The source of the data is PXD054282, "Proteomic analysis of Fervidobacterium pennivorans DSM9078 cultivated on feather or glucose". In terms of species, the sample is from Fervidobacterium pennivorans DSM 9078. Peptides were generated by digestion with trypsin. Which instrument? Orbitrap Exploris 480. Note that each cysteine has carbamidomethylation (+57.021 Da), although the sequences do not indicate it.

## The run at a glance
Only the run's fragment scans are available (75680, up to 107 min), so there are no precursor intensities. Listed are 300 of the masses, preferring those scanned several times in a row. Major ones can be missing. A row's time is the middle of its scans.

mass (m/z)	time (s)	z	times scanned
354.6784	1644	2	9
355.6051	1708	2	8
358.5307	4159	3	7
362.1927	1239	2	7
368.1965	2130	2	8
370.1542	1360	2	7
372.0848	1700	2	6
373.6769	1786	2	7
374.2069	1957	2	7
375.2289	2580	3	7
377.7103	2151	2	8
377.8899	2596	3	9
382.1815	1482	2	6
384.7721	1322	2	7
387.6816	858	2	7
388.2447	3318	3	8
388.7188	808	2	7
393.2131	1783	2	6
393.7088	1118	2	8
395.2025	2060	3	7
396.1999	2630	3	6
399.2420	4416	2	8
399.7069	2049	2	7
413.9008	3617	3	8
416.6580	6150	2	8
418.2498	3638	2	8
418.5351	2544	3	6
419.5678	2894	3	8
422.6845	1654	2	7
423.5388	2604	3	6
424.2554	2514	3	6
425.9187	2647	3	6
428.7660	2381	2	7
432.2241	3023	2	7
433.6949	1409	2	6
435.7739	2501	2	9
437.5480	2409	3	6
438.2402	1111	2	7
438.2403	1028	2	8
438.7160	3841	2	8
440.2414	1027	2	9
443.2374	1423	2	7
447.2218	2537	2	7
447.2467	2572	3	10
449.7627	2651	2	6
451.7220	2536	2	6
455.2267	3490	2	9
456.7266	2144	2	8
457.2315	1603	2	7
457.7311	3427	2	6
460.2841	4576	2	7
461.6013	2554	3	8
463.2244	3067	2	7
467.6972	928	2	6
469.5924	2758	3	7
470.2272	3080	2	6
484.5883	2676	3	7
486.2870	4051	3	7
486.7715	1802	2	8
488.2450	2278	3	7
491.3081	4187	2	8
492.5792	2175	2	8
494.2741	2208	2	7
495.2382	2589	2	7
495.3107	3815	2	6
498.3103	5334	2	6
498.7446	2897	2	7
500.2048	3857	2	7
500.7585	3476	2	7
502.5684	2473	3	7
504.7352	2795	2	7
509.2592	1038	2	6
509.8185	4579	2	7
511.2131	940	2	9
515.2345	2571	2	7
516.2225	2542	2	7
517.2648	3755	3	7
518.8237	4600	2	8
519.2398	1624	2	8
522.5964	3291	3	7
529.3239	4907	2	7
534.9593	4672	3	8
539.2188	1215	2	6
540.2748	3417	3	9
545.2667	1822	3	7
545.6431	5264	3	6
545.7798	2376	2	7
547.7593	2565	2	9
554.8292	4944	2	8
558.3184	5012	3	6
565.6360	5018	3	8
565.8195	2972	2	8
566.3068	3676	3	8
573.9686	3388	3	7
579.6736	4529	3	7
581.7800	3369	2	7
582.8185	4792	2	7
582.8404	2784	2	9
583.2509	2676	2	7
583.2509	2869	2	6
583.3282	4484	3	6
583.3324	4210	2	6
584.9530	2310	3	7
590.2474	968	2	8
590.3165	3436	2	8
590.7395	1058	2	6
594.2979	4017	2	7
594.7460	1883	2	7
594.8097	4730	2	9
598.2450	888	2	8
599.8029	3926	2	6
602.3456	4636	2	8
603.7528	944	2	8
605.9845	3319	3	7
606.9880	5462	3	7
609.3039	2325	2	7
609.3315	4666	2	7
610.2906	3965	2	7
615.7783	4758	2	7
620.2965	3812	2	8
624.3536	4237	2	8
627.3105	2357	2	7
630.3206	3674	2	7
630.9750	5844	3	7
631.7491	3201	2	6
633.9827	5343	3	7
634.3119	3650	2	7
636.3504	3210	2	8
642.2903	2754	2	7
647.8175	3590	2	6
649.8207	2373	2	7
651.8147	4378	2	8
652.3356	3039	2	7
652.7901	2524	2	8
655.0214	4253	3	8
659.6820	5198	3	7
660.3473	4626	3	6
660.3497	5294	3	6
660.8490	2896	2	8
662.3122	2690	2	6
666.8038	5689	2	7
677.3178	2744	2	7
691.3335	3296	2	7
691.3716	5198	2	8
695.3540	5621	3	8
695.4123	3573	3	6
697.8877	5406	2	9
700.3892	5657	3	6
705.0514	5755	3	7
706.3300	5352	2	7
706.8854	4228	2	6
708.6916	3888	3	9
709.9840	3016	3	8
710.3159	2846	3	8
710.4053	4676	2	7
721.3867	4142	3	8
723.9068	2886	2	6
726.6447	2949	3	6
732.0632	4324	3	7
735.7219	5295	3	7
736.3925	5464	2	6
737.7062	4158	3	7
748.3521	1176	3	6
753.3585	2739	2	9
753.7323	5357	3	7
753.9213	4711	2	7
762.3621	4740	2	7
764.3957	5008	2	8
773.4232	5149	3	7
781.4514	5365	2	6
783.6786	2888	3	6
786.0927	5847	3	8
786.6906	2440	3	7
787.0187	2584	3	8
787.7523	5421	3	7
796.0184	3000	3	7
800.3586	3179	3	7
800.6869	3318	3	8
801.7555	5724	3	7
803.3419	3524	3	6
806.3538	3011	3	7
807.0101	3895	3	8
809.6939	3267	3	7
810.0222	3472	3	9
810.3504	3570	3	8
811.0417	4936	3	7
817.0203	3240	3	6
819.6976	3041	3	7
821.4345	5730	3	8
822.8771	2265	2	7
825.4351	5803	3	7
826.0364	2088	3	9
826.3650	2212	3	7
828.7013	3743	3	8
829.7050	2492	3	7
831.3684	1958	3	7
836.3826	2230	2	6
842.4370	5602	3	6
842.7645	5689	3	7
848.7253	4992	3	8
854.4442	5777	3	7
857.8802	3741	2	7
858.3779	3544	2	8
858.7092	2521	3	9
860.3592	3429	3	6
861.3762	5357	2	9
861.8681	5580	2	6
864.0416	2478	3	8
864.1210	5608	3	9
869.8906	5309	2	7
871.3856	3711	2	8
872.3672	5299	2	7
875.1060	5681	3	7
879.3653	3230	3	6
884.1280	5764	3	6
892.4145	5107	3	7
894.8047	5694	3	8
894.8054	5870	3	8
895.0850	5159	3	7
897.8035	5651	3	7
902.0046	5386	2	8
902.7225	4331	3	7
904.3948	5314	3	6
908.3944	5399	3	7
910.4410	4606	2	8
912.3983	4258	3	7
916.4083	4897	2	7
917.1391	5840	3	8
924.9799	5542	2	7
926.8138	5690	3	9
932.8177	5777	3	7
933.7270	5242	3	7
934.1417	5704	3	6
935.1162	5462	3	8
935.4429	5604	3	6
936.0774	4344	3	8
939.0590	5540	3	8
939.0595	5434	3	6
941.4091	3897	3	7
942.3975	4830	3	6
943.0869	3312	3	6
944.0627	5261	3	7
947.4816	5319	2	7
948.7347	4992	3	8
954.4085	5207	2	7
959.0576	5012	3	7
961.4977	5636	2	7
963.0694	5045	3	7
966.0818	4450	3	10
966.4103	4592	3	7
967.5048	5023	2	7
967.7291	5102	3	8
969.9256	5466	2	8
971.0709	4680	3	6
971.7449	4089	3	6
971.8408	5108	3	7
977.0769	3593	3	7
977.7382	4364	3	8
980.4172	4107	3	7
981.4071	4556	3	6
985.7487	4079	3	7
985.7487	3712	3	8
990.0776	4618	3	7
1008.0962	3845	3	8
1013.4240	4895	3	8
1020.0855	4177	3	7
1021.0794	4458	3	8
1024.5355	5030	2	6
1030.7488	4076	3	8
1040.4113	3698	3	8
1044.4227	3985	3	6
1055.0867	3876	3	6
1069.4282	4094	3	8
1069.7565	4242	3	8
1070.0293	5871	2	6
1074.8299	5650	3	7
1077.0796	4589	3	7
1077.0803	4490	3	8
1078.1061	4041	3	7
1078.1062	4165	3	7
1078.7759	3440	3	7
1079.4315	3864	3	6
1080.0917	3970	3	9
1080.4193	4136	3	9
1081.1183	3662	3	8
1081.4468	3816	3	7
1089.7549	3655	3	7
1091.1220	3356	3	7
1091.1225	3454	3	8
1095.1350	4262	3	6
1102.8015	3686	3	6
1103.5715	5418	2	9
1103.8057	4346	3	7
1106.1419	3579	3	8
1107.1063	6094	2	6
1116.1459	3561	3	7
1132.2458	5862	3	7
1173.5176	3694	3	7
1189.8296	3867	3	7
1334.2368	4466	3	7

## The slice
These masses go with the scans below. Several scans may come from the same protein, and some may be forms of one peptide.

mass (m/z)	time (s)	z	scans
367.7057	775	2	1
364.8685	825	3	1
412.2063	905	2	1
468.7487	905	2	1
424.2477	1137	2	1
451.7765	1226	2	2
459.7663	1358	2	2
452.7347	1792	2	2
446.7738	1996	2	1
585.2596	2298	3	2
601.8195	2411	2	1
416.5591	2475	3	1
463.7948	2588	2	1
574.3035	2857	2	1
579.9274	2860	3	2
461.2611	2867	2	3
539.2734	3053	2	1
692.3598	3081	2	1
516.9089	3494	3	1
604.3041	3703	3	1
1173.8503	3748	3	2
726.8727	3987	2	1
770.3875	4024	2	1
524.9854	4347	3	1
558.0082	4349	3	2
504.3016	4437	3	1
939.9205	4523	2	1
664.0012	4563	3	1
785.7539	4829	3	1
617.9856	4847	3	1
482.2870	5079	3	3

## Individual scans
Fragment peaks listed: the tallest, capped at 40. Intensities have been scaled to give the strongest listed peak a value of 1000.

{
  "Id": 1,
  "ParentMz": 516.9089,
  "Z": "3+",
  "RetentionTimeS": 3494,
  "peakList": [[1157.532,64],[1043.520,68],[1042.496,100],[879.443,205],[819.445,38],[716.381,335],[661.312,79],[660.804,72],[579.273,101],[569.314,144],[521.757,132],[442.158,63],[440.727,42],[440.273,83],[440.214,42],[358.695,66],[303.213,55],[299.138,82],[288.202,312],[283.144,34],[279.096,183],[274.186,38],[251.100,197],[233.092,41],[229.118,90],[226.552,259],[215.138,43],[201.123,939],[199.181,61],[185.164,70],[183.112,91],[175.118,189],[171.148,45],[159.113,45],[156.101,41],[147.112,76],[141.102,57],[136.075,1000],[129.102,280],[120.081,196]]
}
Marked peaks:
  120.081 imm(F)
  136.075 imm(Y)
  175.118 y1
  201.123 a2
  229.118 b2
  251.100 int. YD-CO
  279.096 int. YD
  303.213 y2
  358.695 y5 2+
  440.273 y3
  442.158 int. YDY
  521.757 y7 2+
  569.314 y4
  579.273 y8 2+
  660.804 y9 2+
  716.381 y5
  879.443 y6
  1042.496 y7
  1157.532 y8
Rank 1: DLYDYYFEHKR
Estimated probability: 99%
From: Pyruvate synthase subunit PorA (Ferpe_1201, H9UCP6)

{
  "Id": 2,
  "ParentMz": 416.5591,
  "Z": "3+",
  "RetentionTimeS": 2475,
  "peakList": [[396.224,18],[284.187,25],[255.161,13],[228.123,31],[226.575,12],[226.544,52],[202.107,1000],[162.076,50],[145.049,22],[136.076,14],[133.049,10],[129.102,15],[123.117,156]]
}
Marked peaks:
  136.076 imm(Y)
  396.224 y6 2+
Rank 1: LLDDPVKEYR
Estimated probability: 55%
From: Uncharacterized protein (Ferpe_1213, H9UCQ8), if the peptide is right

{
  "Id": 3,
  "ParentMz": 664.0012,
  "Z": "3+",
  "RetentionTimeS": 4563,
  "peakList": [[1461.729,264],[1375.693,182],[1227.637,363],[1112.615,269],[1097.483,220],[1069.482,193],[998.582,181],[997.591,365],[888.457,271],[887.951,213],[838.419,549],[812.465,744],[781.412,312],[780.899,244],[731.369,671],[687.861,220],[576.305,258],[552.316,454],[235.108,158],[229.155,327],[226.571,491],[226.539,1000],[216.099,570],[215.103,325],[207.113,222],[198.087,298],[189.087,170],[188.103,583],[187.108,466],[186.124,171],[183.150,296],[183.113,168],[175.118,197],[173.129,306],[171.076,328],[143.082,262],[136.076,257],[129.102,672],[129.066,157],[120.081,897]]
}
Marked peaks:
  120.081 imm(F)
  136.076 imm(Y)
  175.118 y1
  186.124 y3-H2O 2+
  187.108 int. VS
  188.103 a2
  198.087 b2-H2O
  207.113 int. SF-CO
  215.103 int. VD
  216.099 b2
  235.108 int. SF
  552.316 y4
  687.861 y11 2+
  731.369 y12 2+
  780.899 y13 2+
  812.465 y6
  838.419 y14 2+
  887.951 y15 2+
  888.457 y15 2+ isotope
  997.591 y8
  1112.615 y9
  1227.637 y10
  1461.729 y12
Rank 1: NTVDVSFDDGKFIYITR
Estimated probability: 99%
From: Uncharacterized protein (Ferpe_1213, H9UCQ8)

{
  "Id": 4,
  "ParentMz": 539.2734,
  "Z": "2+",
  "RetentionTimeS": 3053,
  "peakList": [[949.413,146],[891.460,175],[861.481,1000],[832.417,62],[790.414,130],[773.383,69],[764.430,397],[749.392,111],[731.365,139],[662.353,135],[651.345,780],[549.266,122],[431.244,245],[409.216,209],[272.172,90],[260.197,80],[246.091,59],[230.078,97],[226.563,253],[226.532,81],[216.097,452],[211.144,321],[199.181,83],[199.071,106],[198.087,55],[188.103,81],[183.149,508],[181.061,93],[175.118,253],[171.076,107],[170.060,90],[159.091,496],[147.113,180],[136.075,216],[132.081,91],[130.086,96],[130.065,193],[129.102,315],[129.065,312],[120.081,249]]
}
Marked peaks:
  129.102 y1-H2O
  130.086 y1-NH3
  147.113 y1
  159.091 imm(W)
  260.197 y2
  549.266 y4
  662.353 y5
  773.383 y6-NH3
  790.414 y6
  891.460 y7
Rank 1: WTQLCELK
Estimated probability: 99%
From: Uncharacterized protein (Ferpe_1213, H9UCQ8)

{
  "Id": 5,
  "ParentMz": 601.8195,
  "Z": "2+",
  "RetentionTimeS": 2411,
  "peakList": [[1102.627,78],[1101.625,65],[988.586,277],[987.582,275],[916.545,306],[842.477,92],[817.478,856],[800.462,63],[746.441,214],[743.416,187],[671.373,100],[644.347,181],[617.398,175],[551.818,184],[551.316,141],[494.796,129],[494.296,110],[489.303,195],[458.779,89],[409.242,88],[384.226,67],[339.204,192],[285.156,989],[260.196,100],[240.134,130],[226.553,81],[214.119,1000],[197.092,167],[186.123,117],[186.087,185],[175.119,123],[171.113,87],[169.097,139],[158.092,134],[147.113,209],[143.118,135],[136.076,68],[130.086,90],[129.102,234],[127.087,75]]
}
Marked peaks:
  158.092 y1-NH3
  175.119 y1
  644.347 y8
  743.416 y9
  842.477 y10
Rank 1: AMSAVVGAAAAGAR
Estimated probability: 80%
From: Pyruvate synthase subunit PorA (Ferpe_1201, H9UCP6), if the peptide is right

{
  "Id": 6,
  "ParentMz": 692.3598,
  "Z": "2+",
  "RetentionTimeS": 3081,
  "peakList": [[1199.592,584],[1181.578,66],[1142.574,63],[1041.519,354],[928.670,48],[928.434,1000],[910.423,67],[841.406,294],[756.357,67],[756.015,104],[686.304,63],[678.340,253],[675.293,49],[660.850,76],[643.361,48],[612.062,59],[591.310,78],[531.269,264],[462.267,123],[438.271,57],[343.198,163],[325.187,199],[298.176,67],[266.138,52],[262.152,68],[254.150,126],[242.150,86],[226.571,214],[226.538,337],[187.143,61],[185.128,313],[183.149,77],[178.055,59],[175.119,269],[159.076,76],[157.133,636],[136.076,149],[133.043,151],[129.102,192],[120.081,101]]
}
Marked peaks:
  136.076 imm(Y)
  157.133 a2
  159.076 int. GT
  175.119 y1
  185.128 b2
  242.150 b3
  262.152 y2
  325.187 b4-H2O
  343.198 b4
  438.271 b5-H2O
  462.267 y4
  591.310 y5
  678.340 y6
  841.406 y7
  910.423 y8-H2O
  928.434 y8
  1041.519 y9
  1142.574 y10
  1181.578 y11-H2O
  1199.592 y11
Rank 1: AIGTISYSESISR
Estimated probability: 99%
From: Uncharacterized protein (Ferpe_1213, H9UCQ8)

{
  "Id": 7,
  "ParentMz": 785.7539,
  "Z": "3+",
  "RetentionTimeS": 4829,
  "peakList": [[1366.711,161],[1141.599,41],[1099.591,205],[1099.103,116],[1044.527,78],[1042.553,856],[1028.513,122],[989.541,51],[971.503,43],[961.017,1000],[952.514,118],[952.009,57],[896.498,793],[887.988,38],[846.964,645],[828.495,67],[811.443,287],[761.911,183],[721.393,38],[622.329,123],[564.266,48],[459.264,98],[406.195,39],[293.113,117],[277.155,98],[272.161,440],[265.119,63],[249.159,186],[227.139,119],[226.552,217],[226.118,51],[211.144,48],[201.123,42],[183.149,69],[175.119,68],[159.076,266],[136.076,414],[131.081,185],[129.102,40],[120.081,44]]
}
Marked peaks:
  131.081 a2
  136.076 imm(Y)
  159.076 b2
  175.119 y1
  226.118 int. PQ
  249.159 int. LY-CO
  265.119 int. YE-CO
  272.161 b3
  277.155 int. LY
  293.113 int. YE
  406.195 int. LYE
  459.264 y5
  564.266 b5
  622.329 y6
  721.393 y7
  761.911 y14 2+
  811.443 y15 2+
  846.964 y16 2+
  887.988 y17-NH3 2+
  896.498 y17 2+
  952.009 y18-H2O 2+
  952.514 y18-NH3 2+
  961.017 y18 2+
  971.503 y9
  989.541 b9
  1028.513 y10
  1042.553 y19 2+
  1099.103 y20 2+
  1141.599 y11
  1366.711 y13
Rank 1: SALYEVAVRPQIGSYVYGLGGR
Estimated probability: 99%
From: Pyruvate synthase subunit PorA (Ferpe_1201, H9UCP6)

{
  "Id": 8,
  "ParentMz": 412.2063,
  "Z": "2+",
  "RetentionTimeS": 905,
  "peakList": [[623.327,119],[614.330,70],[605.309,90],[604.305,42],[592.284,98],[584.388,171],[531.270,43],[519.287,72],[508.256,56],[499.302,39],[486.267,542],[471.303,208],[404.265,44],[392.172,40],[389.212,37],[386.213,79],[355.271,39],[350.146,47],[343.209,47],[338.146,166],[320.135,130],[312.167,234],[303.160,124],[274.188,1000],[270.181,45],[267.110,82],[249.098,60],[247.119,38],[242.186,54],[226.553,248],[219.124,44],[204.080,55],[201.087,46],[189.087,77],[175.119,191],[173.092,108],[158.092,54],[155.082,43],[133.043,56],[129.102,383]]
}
Marked peaks:
  158.092 y1-NH3
  173.092 a2
  175.119 y1
  201.087 b2
  249.098 int. EH-H2O
  267.110 int. EH
  274.188 y2
  303.160 y5-H2O 2+
  312.167 y5 2+
  320.135 b3-H2O
  338.146 b3
  350.146 int. HPD
  389.212 y3
  486.267 y4
  623.327 y5
Rank 1: AEHPDVR
Estimated probability: 98%
From: Pyruvate synthase subunit PorA (Ferpe_1201, H9UCP6)

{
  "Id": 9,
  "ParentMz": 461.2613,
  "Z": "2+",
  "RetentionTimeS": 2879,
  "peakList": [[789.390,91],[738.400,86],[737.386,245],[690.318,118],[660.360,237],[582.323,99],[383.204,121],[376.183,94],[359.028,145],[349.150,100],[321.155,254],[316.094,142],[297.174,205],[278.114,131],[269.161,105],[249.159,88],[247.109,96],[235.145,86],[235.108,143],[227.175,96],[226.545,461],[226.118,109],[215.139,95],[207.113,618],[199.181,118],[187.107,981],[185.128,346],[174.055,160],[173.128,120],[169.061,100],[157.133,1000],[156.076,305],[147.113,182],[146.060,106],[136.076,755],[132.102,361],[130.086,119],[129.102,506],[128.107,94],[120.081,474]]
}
Marked peaks:
  156.076 y1
  157.133 a2
  185.128 b2
  269.161 y2
  297.174 y5 2+
  383.204 y3
  737.386 y7
Rank 1: ALSGPINIH
Estimated probability: 99%
From: Pyruvate synthase subunit PorA (Ferpe_1201, H9UCP6)

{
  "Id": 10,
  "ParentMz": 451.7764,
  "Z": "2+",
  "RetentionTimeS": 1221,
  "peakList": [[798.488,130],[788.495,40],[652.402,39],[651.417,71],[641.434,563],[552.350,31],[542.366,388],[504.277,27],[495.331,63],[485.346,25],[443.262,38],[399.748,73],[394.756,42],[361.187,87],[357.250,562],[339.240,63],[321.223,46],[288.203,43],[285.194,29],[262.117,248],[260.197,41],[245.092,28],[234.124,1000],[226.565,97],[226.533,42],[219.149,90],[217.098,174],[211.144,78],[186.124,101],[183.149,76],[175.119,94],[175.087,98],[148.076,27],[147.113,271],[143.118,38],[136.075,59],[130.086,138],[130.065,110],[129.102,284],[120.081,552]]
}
Marked peaks:
  120.081 imm(F)
  129.102 y1-H2O
  130.086 y1-NH3
  147.113 y1
  183.149 int. PI-CO
  186.124 int. GK
  211.144 int. PI
  234.124 a2
  245.092 b2-NH3
  260.197 y2
  262.117 b2
  285.194 int. VGK
  321.223 y6 2+
  339.240 y3-H2O
  357.250 y3
  361.187 b3
  394.756 y7 2+
  443.262 prec-NH3 2+
  485.346 y4
  542.366 y5
  641.434 y6
  788.495 y7
Rank 1: NFVGKPIK
Estimated probability: 99%
From: Pyruvate synthase subunit PorA (Ferpe_1201, H9UCP6)

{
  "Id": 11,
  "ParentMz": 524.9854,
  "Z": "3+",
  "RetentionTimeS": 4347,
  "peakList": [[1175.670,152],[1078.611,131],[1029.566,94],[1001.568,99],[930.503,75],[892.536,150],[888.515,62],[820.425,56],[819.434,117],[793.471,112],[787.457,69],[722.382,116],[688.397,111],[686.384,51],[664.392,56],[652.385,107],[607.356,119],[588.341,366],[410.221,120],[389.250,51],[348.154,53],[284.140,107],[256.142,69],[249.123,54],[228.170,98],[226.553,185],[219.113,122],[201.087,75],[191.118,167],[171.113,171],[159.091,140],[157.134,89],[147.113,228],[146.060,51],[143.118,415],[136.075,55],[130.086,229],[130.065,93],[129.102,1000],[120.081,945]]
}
Marked peaks:
  120.081 imm(F)
  129.102 y1-H2O
  130.086 y1-NH3
  143.118 a2
  147.113 y1
  159.091 imm(W)
  171.113 b2
  228.170 y2-H2O
  256.142 int. PW-CO
  284.140 int. PW
  588.341 y9 2+
  652.385 y10 2+
  664.392 b11 2+
  793.471 y6
  892.536 y7
  1078.611 y8
  1175.670 y9
Rank 1: GLVKPWVFRPFVK
Estimated probability: 99%
From: Pyruvate synthase subunit PorA (Ferpe_1201, H9UCP6)

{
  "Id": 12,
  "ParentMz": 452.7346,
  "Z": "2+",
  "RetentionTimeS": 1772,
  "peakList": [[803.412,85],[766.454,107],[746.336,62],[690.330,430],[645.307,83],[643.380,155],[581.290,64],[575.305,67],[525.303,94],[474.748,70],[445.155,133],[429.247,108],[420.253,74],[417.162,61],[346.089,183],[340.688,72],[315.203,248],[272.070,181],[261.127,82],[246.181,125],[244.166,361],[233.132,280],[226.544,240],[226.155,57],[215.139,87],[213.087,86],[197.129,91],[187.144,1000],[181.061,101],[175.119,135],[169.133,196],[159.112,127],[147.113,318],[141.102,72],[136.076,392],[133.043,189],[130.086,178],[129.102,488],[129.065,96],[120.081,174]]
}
Marked peaks:
  129.102 y1-H2O
  130.086 y1-NH3
  147.113 y1
  187.144 a2
  197.129 b2-H2O
  215.139 b2
  246.181 y2
  346.089 int. DDD
  445.155 int. DDDV
  575.305 y5
  690.330 y6
  803.412 y7
Rank 1: TLDDDVVK
Estimated probability: 99%
From: Pyruvate synthase subunit PorA (Ferpe_1201, H9UCP6)

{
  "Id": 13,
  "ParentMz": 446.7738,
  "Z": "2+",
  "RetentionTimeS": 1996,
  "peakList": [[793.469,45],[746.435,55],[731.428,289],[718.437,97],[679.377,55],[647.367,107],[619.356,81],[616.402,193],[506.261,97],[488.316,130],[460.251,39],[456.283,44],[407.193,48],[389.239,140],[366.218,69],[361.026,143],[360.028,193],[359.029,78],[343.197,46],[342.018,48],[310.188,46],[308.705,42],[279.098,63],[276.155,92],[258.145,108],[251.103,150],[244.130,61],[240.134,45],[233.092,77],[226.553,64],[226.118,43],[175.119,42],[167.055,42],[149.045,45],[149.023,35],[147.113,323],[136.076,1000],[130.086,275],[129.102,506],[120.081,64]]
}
Marked peaks:
  120.081 imm(F)
  129.102 y1-H2O
  130.086 y1-NH3
  147.113 y1
  647.367 b5
  718.437 a6
  746.435 b6
  793.469 y6
Rank 1: VFRPFVK
Estimated probability: 90%
From: Pyruvate synthase subunit PorA (Ferpe_1201, H9UCP6)

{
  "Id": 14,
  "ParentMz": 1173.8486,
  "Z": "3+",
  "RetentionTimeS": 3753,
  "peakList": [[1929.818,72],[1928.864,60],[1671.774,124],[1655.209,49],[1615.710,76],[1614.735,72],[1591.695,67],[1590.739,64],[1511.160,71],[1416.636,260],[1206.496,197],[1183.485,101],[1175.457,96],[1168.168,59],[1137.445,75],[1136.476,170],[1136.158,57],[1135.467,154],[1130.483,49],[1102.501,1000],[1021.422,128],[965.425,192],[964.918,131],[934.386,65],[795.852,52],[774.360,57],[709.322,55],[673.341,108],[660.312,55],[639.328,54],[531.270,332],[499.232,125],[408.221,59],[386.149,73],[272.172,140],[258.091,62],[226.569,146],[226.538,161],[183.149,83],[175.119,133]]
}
Marked peaks: no ion series assigned
Rank 1: unknown

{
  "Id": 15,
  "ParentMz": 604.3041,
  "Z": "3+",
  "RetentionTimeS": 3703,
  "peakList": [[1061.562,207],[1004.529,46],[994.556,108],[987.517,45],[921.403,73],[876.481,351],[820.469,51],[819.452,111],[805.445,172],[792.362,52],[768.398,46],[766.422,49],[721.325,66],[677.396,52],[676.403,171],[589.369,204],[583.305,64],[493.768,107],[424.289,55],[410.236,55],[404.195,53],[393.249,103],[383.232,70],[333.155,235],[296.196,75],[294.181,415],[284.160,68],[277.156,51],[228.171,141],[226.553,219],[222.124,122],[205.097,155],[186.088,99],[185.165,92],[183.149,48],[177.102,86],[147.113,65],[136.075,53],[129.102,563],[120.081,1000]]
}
Marked peaks:
  120.081 imm(F)
  129.102 y1-H2O
  136.075 imm(Y)
  147.113 y1
  228.171 y2-H2O
  410.236 y7 2+
  721.325 b7
  792.362 b8
  819.452 y7
  921.403 b9
Rank 1: DRSASFGAEAPLYEAVK
Estimated probability: 80%
From: Pyruvate synthase subunit PorA (Ferpe_1201, H9UCP6), if the peptide is right

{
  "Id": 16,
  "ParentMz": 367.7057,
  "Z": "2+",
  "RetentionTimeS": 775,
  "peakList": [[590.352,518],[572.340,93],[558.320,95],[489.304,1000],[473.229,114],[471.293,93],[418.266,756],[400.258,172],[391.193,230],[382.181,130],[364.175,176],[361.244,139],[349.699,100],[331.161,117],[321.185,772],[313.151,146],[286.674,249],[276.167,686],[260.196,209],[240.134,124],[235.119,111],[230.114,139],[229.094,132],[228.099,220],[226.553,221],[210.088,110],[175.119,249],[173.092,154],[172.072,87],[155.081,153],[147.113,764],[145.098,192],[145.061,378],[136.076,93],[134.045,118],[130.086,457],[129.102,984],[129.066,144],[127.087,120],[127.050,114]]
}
Marked peaks:
  127.050 b2-H2O
  129.066 int. AG
  129.102 y1-H2O
  130.086 y1-NH3
  145.061 b2
  145.098 int. TA-CO
  147.113 y1
  155.081 int. TA-H2O
  173.092 int. TA
  228.099 b3-H2O
  230.114 int. TAG
  260.196 y2
  286.674 y6-H2O 2+
  331.161 int. TAGT
  361.244 y3
  400.258 y4-H2O
  418.266 y4
  471.293 y5-H2O
  489.304 y5
  572.340 y6-H2O
  590.352 y6
Rank 1: GSTAGTIK
Estimated probability: 99%
From: Pyruvate synthase subunit PorA (Ferpe_1201, H9UCP6)

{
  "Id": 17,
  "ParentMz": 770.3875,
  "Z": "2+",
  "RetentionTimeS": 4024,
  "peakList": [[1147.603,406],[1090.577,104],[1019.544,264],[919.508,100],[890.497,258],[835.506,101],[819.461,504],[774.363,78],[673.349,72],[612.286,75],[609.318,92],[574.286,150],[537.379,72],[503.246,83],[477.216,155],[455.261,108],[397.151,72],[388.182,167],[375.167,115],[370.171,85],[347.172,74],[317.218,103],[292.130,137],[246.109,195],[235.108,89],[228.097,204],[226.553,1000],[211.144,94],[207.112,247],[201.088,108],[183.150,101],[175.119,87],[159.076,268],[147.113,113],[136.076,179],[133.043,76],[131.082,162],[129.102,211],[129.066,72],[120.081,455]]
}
Marked peaks:
  120.081 imm(F)
  129.066 int. GA
  129.102 y1-H2O
  131.082 a2
  136.076 imm(Y)
  147.113 y1
  159.076 b2
  183.150 int. PL-CO
  201.088 int. AE
  207.112 int. SF-CO
  211.144 int. PL
  228.097 b3-H2O
  235.108 int. SF
  246.109 b3
  292.130 int. SFG
  317.218 y3
  375.167 b4-H2O
  503.246 int. PLYE
  574.286 int. PLYEA
  609.318 y5
  819.461 y7
  890.497 y8
  1019.544 y9
  1090.577 y10
  1147.603 y11
Rank 1: SASFGAEAPLYEAVK
Estimated probability: 99%
From: Pyruvate synthase subunit PorA (Ferpe_1201, H9UCP6)

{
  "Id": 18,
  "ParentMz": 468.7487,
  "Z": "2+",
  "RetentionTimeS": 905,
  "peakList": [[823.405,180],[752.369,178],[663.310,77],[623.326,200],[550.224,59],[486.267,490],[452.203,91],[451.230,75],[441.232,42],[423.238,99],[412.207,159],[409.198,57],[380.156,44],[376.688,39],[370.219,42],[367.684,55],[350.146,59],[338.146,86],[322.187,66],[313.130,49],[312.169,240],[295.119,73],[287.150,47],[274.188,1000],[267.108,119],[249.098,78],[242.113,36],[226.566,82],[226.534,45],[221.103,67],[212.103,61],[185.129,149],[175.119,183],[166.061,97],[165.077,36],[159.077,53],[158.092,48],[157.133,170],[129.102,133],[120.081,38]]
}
Compared with scan 8, the neutral mass is about 113.08 Da heavier. Recurring here: that scan's y1, y2, y4, y5 and y5 2+. Shifted by that mass: scan 8's b3 to 451.230 (b4 here).
Marked peaks:
  157.133 a2
  158.092 y1-NH3
  175.119 y1
  185.129 b2
  249.098 int. EH-H2O
  267.108 int. EH
  274.188 y2
  312.169 y5 2+
  338.146 int. AEH
  350.146 int. HPD
  367.684 y6-H2O 2+
  376.688 y6 2+
  412.207 y7 2+
  423.238 a4
  451.230 b4
  486.267 y4
  623.326 y5
  663.310 b6
  752.369 y6
  823.405 y7
Rank 1: IAEHPDVR
Estimated probability: 99%
From: Pyruvate synthase subunit PorA (Ferpe_1201, H9UCP6)

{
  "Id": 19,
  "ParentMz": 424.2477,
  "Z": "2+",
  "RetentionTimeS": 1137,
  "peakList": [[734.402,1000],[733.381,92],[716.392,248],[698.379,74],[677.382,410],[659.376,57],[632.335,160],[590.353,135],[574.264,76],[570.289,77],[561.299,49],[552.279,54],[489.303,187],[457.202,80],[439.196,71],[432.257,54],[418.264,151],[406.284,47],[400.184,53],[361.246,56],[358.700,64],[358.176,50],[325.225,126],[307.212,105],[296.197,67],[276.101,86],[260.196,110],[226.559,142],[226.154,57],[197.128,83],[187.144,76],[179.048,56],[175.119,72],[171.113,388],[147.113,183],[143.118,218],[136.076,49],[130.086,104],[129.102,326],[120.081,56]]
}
Compared with scan 16, this peptide measures about 113.08 Da heavier. The peaks in common include that scan's y1, y2, y3, y4, y5 and y6.
Marked peaks:
  129.102 y1-H2O
  130.086 y1-NH3
  143.118 a2
  147.113 y1
  171.113 b2
  260.196 y2
  358.700 y8-H2O 2+
  361.246 y3
  418.264 y4
  489.303 y5
  570.289 b7-H2O
  590.353 y6
  659.376 y7-H2O
  677.382 y7
  716.392 y8-H2O
  734.402 y8
Rank 1: LGSTAGTIK
Estimated probability: 99%
From: Pyruvate synthase subunit PorA (Ferpe_1201, H9UCP6)

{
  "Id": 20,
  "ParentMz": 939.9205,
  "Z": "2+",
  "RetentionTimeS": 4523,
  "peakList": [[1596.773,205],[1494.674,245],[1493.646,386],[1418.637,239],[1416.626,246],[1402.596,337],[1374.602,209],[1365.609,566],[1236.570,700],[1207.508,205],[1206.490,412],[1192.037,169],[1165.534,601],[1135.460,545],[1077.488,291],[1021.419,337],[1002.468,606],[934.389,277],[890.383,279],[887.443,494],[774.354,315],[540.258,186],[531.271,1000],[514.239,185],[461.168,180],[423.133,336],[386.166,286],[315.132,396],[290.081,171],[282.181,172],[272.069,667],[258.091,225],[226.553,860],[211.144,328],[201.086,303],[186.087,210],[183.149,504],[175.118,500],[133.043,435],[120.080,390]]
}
Marked peaks:
  120.080 imm(F)
  175.118 y1
  201.086 b2
  315.132 b3
  386.166 b4
  540.258 y4
  887.443 y7
  1002.468 y8
  1165.534 y9
  1236.570 y10
  1365.609 y11
Rank 1: AENAQEAYDFTVMAYR
Estimated probability: 99%
From: Pyruvate synthase subunit PorA (Ferpe_1201, H9UCP6)

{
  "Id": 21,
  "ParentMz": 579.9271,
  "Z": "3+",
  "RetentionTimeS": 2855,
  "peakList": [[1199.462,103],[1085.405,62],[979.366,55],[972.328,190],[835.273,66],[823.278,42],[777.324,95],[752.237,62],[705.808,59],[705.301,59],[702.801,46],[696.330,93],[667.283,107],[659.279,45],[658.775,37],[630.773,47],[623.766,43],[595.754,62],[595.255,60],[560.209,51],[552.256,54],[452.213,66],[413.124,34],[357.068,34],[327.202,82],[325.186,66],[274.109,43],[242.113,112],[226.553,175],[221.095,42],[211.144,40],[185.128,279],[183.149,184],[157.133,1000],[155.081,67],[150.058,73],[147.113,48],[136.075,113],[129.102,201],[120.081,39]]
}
Compared with scan 9, this peptide measures about 816.25 Da heavier. Recurring here: scan 9's b2. Moved by the same mass, divided by the ion's charge: that scan's y1 to 972.328 (y8 here), y2 to 1085.405 (y9 here), y3 to 1199.462 (y10 here), y5 2+ to 705.301 (y12 2+ here).
Marked peaks:
  150.058 y1
  155.081 int. GP
  157.133 a2
  183.149 int. PI-CO
  185.128 b2
  211.144 int. PI
  221.095 y2
  242.113 int. SGP
  325.186 int. PIN
  413.124 int. HCD
  560.209 y5
  705.301 y12 2+
  705.808 y12 2+ isotope
  777.324 y14 2+
  835.273 y7
  972.328 y8
  1085.405 y9
  1199.462 y10
Rank 1: ALSGPINIHCDHSDAM
Estimated probability: 99%
From: Pyruvate synthase subunit PorA (Ferpe_1201, H9UCP6)

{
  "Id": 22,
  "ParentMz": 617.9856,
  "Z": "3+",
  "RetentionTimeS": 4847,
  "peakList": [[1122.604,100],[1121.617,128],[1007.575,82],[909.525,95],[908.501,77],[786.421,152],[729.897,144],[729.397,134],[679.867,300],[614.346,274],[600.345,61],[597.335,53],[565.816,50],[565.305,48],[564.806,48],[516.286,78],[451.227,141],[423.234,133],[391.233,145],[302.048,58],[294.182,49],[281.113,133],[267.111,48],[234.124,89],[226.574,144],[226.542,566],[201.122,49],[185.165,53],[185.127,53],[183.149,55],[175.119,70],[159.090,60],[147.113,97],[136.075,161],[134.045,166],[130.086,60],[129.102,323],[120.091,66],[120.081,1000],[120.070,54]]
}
Marked peaks:
  120.081 imm(F)
  134.045 y1
  185.127 b2
  267.111 int. EH
  281.113 y2
  423.234 a4
  451.227 b4
  516.286 b9 2+
  564.806 b10 2+
  565.305 b10 2+ isotope
  614.346 b11 2+
  679.867 b12 2+
  729.397 b13 2+
  729.897 b13 2+ isotope
  786.421 b14 2+
Rank 1: IAEHPDVRLPVMVNFD
Estimated probability: 99%
From: Pyruvate synthase subunit PorA (Ferpe_1201, H9UCP6)

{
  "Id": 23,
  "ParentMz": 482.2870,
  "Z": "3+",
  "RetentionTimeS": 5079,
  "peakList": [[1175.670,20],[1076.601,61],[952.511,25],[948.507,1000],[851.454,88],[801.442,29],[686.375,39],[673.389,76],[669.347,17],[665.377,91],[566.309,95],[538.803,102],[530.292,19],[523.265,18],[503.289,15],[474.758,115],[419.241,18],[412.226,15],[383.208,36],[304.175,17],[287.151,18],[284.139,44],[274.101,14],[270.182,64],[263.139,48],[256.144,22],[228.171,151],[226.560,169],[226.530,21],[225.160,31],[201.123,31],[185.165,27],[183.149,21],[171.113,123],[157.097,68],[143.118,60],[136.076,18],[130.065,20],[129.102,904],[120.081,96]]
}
Marked peaks:
  120.081 imm(F)
  129.102 a2
  143.118 int. GL-CO
  157.097 b2
  171.113 int. GL
  228.171 int. VK
  256.144 int. PW-CO
  263.139 y2
  270.182 b3
  284.139 int. PW
  304.175 int. FR
  383.208 int. PWV
  419.241 y3
  474.758 y7 2+
  530.292 y8-NH3 2+
  538.803 y8 2+
  566.309 y4
  665.377 y5
  673.389 y11 2+
  686.375 int. PWVFR
  851.454 y6
  948.507 y7
  1076.601 y8
  1175.670 y9
Rank 1: VGLVKPWVFRPF
Estimated probability: 99%
From: Pyruvate synthase subunit PorA (Ferpe_1201, H9UCP6)

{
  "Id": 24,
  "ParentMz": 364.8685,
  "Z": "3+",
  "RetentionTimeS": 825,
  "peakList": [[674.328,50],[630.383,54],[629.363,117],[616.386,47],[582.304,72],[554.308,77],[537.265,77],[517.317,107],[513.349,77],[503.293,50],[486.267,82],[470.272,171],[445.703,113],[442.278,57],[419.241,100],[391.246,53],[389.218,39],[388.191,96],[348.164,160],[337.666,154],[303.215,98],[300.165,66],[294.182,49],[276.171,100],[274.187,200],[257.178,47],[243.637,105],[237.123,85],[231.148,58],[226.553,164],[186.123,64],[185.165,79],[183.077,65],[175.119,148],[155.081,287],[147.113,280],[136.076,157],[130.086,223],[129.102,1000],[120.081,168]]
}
Against scan 18, this peptide measures about 156.10 Da heavier. Recurring here: scan 18's y1, y2 and y4.
Marked peaks:
  175.119 y1
  243.637 y4 2+
  274.187 y2
  389.218 y3
  442.278 a4
  470.272 b4
  486.267 y4
Rank 1: RIAEHPDVR
Estimated probability: 90%
From: Pyruvate synthase subunit PorA (Ferpe_1201, H9UCP6)

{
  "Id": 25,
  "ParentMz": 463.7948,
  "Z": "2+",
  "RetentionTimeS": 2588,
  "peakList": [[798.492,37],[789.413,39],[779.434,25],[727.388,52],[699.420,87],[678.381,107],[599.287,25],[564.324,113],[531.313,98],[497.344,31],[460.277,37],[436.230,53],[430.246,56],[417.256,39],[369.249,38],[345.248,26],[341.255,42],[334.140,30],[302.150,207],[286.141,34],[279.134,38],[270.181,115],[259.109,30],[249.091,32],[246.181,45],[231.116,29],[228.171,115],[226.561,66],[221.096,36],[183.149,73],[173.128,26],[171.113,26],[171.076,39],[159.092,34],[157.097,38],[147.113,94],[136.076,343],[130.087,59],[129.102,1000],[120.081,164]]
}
Marked peaks:
  159.092 imm(W)
  228.171 b2
  302.150 y2
  430.246 y3
  497.344 b5
  699.420 y6
  798.492 y7
Rank 1: KVGLVKPW
Estimated probability: 95%
From: Pyruvate synthase subunit PorA (Ferpe_1201, H9UCP6)

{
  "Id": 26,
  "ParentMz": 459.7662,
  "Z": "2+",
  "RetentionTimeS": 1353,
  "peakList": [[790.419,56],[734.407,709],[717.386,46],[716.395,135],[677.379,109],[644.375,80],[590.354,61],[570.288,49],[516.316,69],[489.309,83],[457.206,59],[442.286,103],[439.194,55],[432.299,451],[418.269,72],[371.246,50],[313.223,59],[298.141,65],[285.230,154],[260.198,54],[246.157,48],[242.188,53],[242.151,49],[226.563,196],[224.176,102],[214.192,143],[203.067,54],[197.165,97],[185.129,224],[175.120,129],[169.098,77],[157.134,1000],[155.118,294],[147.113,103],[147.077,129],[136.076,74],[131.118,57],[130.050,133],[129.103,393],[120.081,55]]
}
Compared with scan 19, this peptide measures about 71.04 Da heavier. Shared peaks include scan 19's y1, y2, y4, y5, y6, y7 and y8. Moved by the same mass: that scan's b2 to 242.151 (b3 here).
Marked peaks:
  129.103 y1-H2O
  147.113 y1
  157.134 a2
  185.129 b2
  242.151 b3
  242.188 y2-H2O
  260.198 y2
  418.269 y4
  489.309 y5
  590.354 y6
  677.379 y7
  716.395 y8-H2O
  717.386 y8-NH3
  734.407 y8
Rank 1: ALGSTAGTIK
Estimated probability: 99%
From: Pyruvate synthase subunit PorA (Ferpe_1201, H9UCP6)

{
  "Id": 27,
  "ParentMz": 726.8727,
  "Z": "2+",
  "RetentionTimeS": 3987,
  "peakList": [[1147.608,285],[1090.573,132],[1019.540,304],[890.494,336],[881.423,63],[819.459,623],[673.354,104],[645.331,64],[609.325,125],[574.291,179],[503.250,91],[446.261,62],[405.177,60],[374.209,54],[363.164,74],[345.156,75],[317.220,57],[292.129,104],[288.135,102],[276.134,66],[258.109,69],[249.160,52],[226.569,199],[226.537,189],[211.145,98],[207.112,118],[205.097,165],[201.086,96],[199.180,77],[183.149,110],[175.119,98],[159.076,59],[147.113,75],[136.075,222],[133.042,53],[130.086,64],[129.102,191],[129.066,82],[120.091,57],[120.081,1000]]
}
Relative to scan 17, this peptide measures about 87.03 Da lighter. Recurring here: scan 17's y1, y3, y5, y7, y8, y9, y10 and y11. Moved by the same mass: scan 17's b3 to 159.076 (b2 here).
Marked peaks:
  120.081 imm(F)
  129.066 int. GA
  129.102 y1-H2O
  130.086 y1-NH3
  136.075 imm(Y)
  147.113 y1
  159.076 b2
  183.149 int. PL-CO
  201.086 int. AE
  205.097 int. FG
  211.145 int. PL
  258.109 int. GAE
  276.134 int. FGA
  288.135 b3-H2O
  292.129 int. SFG
  317.220 y3
  345.156 b4-H2O
  363.164 b4
  374.209 int. PLY
  405.177 int. FGAE
  446.261 y4
  503.250 int. PLYE
  574.291 int. PLYEA
  609.325 y5
  673.354 int. PLYEAV
  819.459 y7
  890.494 y8
  1019.540 y9
  1090.573 y10
  1147.608 y11
Rank 1: ASFGAEAPLYEAVK
Estimated probability: 99%
From: Pyruvate synthase subunit PorA (Ferpe_1201, H9UCP6)

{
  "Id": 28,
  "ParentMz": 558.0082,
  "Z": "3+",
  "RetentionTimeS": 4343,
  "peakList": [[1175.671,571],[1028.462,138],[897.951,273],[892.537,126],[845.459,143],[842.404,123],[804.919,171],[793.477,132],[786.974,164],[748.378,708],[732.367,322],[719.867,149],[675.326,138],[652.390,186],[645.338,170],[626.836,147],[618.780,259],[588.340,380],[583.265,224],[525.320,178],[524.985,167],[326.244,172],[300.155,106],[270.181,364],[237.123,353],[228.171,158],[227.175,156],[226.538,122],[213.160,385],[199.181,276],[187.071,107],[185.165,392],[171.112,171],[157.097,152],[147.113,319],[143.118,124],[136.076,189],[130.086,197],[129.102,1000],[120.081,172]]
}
Against scan 11, the neutral mass is about 99.07 Da heavier. Shared peaks include that scan's y1, y6, y7, y9, y9 2+ and y10 2+. Shifted by that mass: that scan's b2 to 270.181 (b3 here).
Marked peaks:
  120.081 imm(F)
  129.102 a2
  130.086 y1-NH3
  147.113 y1
  157.097 b2
  228.171 y2-H2O
  270.181 b3
  524.985 y13 3+
  525.320 y13 3+ isotope
  588.340 y9 2+
  652.390 y10 2+
  786.974 y13 2+
  793.477 y6
  892.537 y7
  1175.671 y9
Rank 1: VGLVKPWVFRPFVK
Estimated probability: 99%
From: Pyruvate synthase subunit PorA (Ferpe_1201, H9UCP6)

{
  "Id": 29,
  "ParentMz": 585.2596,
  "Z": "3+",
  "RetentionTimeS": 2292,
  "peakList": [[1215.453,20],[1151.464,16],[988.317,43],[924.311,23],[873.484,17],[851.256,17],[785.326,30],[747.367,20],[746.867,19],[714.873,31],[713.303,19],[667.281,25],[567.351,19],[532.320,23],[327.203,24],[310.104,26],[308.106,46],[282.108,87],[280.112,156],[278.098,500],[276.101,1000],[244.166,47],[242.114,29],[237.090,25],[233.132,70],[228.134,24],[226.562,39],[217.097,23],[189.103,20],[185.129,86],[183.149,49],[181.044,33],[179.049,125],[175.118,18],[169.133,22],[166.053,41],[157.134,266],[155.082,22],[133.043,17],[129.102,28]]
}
Relative to scan 21, the neutral mass is about 16.00 Da heavier. The peaks in common include that scan's b2. Shifted by that mass: scan 21's y1 to 166.053, y2 to 237.090, y7 to 851.256, y8 to 988.317, y10 to 1215.453.
Marked peaks:
  133.043 imm(C(cam))
  157.134 a2
  166.053 y1
  185.129 b2
  237.090 y2
  244.166 a3
  713.303 y12 2+
  785.326 y14 2+
  851.256 y7
  988.317 y8
  1215.453 y10
Rank 1: ALSGPINIHCDHSDAM[Oxidation]
Estimated probability: 90%
From: Pyruvate synthase subunit PorA (Ferpe_1201, H9UCP6)

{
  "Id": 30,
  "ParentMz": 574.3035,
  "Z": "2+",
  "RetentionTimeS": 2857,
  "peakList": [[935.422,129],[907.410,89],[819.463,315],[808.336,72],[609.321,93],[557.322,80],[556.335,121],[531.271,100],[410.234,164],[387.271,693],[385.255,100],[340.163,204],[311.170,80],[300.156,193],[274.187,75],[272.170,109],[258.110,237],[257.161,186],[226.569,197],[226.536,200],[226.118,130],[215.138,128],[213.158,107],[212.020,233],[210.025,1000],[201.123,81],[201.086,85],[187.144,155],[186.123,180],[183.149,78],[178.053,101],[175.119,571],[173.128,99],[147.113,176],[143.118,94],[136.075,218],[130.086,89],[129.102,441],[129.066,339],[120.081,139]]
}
Compared with scan 27, the neutral mass is about 305.14 Da lighter. The peaks in common include scan 27's y1, y5 and y7.
Marked peaks:
  129.066 b2
  129.102 y1-H2O
  130.086 y1-NH3
  136.075 imm(Y)
  147.113 y1
  258.110 b3
  300.156 int. EAV
  410.234 y7 2+
  609.321 y5
  819.463 y7
Rank 1: GAEAPLYEAVK
Estimated probability: 99%
From: Pyruvate synthase subunit PorA (Ferpe_1201, H9UCP6)

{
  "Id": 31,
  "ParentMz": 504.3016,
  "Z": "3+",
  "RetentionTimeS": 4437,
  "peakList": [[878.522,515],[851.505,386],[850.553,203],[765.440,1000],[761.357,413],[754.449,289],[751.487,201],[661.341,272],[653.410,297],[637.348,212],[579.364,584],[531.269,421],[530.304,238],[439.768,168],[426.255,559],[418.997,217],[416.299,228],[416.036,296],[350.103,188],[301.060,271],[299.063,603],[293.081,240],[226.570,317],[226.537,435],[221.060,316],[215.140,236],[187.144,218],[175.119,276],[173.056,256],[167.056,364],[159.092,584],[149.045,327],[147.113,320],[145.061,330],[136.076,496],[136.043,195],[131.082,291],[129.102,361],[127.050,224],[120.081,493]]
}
Marked peaks:
  131.082 a2
  175.119 y1
  530.304 y5
  661.341 y6
  751.487 b7
  850.553 b8
Rank 1: ASLRLPIVMAVANR
Estimated probability: 65%
From: Pyruvate synthase subunit PorA (Ferpe_1201, H9UCP6), if the peptide is right

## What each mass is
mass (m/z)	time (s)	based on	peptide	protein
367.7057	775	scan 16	GSTAGTIK	Pyruvate synthase subunit PorA (H9UCP6)
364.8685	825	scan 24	RIAEHPDVR	Pyruvate synthase subunit PorA (H9UCP6)
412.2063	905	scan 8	AEHPDVR	Pyruvate synthase subunit PorA (H9UCP6)
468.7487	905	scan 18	IAEHPDVR	Pyruvate synthase subunit PorA (H9UCP6)
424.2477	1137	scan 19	LGSTAGTIK	Pyruvate synthase subunit PorA (H9UCP6)
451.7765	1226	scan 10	NFVGKPIK	Pyruvate synthase subunit PorA (H9UCP6)
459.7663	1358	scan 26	ALGSTAGTIK	Pyruvate synthase subunit PorA (H9UCP6)
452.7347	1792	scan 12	TLDDDVVK	Pyruvate synthase subunit PorA (H9UCP6)
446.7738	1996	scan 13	VFRPFVK	Pyruvate synthase subunit PorA (H9UCP6)
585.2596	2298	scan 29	ALSGPINIHCDHSDAM[Oxidation]	Pyruvate synthase subunit PorA (H9UCP6)
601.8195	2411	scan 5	AMSAVVGAAAAGAR (uncertain)	Pyruvate synthase subunit PorA (H9UCP6), if the peptide is right
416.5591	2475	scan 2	LLDDPVKEYR (uncertain)	Uncharacterized protein (H9UCQ8), if the peptide is right
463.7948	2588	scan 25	KVGLVKPW	Pyruvate synthase subunit PorA (H9UCP6)
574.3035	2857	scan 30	GAEAPLYEAVK	Pyruvate synthase subunit PorA (H9UCP6)
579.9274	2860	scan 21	ALSGPINIHCDHSDAM	Pyruvate synthase subunit PorA (H9UCP6)
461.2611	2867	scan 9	ALSGPINIH	Pyruvate synthase subunit PorA (H9UCP6)
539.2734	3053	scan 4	WTQLCELK	Uncharacterized protein (H9UCQ8)
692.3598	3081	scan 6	AIGTISYSESISR	Uncharacterized protein (H9UCQ8)
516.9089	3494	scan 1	DLYDYYFEHKR	Pyruvate synthase subunit PorA (H9UCP6)
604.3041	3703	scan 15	DRSASFGAEAPLYEAVK (uncertain)	Pyruvate synthase subunit PorA (H9UCP6), if the peptide is right
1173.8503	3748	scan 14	unlabelled	-
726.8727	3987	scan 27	ASFGAEAPLYEAVK	Pyruvate synthase subunit PorA (H9UCP6)
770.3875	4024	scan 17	SASFGAEAPLYEAVK	Pyruvate synthase subunit PorA (H9UCP6)
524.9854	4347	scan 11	GLVKPWVFRPFVK	Pyruvate synthase subunit PorA (H9UCP6)
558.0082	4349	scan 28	VGLVKPWVFRPFVK	Pyruvate synthase subunit PorA (H9UCP6)
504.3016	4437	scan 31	ASLRLPIVMAVANR (uncertain)	Pyruvate synthase subunit PorA (H9UCP6), if the peptide is right
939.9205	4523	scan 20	AENAQEAYDFTVMAYR	Pyruvate synthase subunit PorA (H9UCP6)
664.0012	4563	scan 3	NTVDVSFDDGKFIYITR	Uncharacterized protein (H9UCQ8)
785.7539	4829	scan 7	SALYEVAVRPQIGSYVYGLGGR	Pyruvate synthase subunit PorA (H9UCP6)
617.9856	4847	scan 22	IAEHPDVRLPVMVNFD	Pyruvate synthase subunit PorA (H9UCP6)
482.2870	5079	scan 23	VGLVKPWVFRPF	Pyruvate synthase subunit PorA (H9UCP6)

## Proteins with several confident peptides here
- Scans 1, 7, 8, 9, 10, 11, 12, 13, 16, 17, 18, 19, 20, 21, 22, 23, 24, 25, 26, 27, 28, 29 and 30: 22 peptides of Pyruvate synthase subunit PorA (Ferpe_1201, H9UCP6). These scans cover residues 110-125, 137-168, 181-196, 213-223, 268-277, 289-303 and 322-358 of its 389 residues. Scans 5, 15 and 31 may belong here too.
- Scans 3, 4 and 6: 3 peptides of Uncharacterized protein (Ferpe_1213, H9UCQ8). These scans cover residues 143-167 and 408-420 of its 475 residues. Scan 2 may belong here too.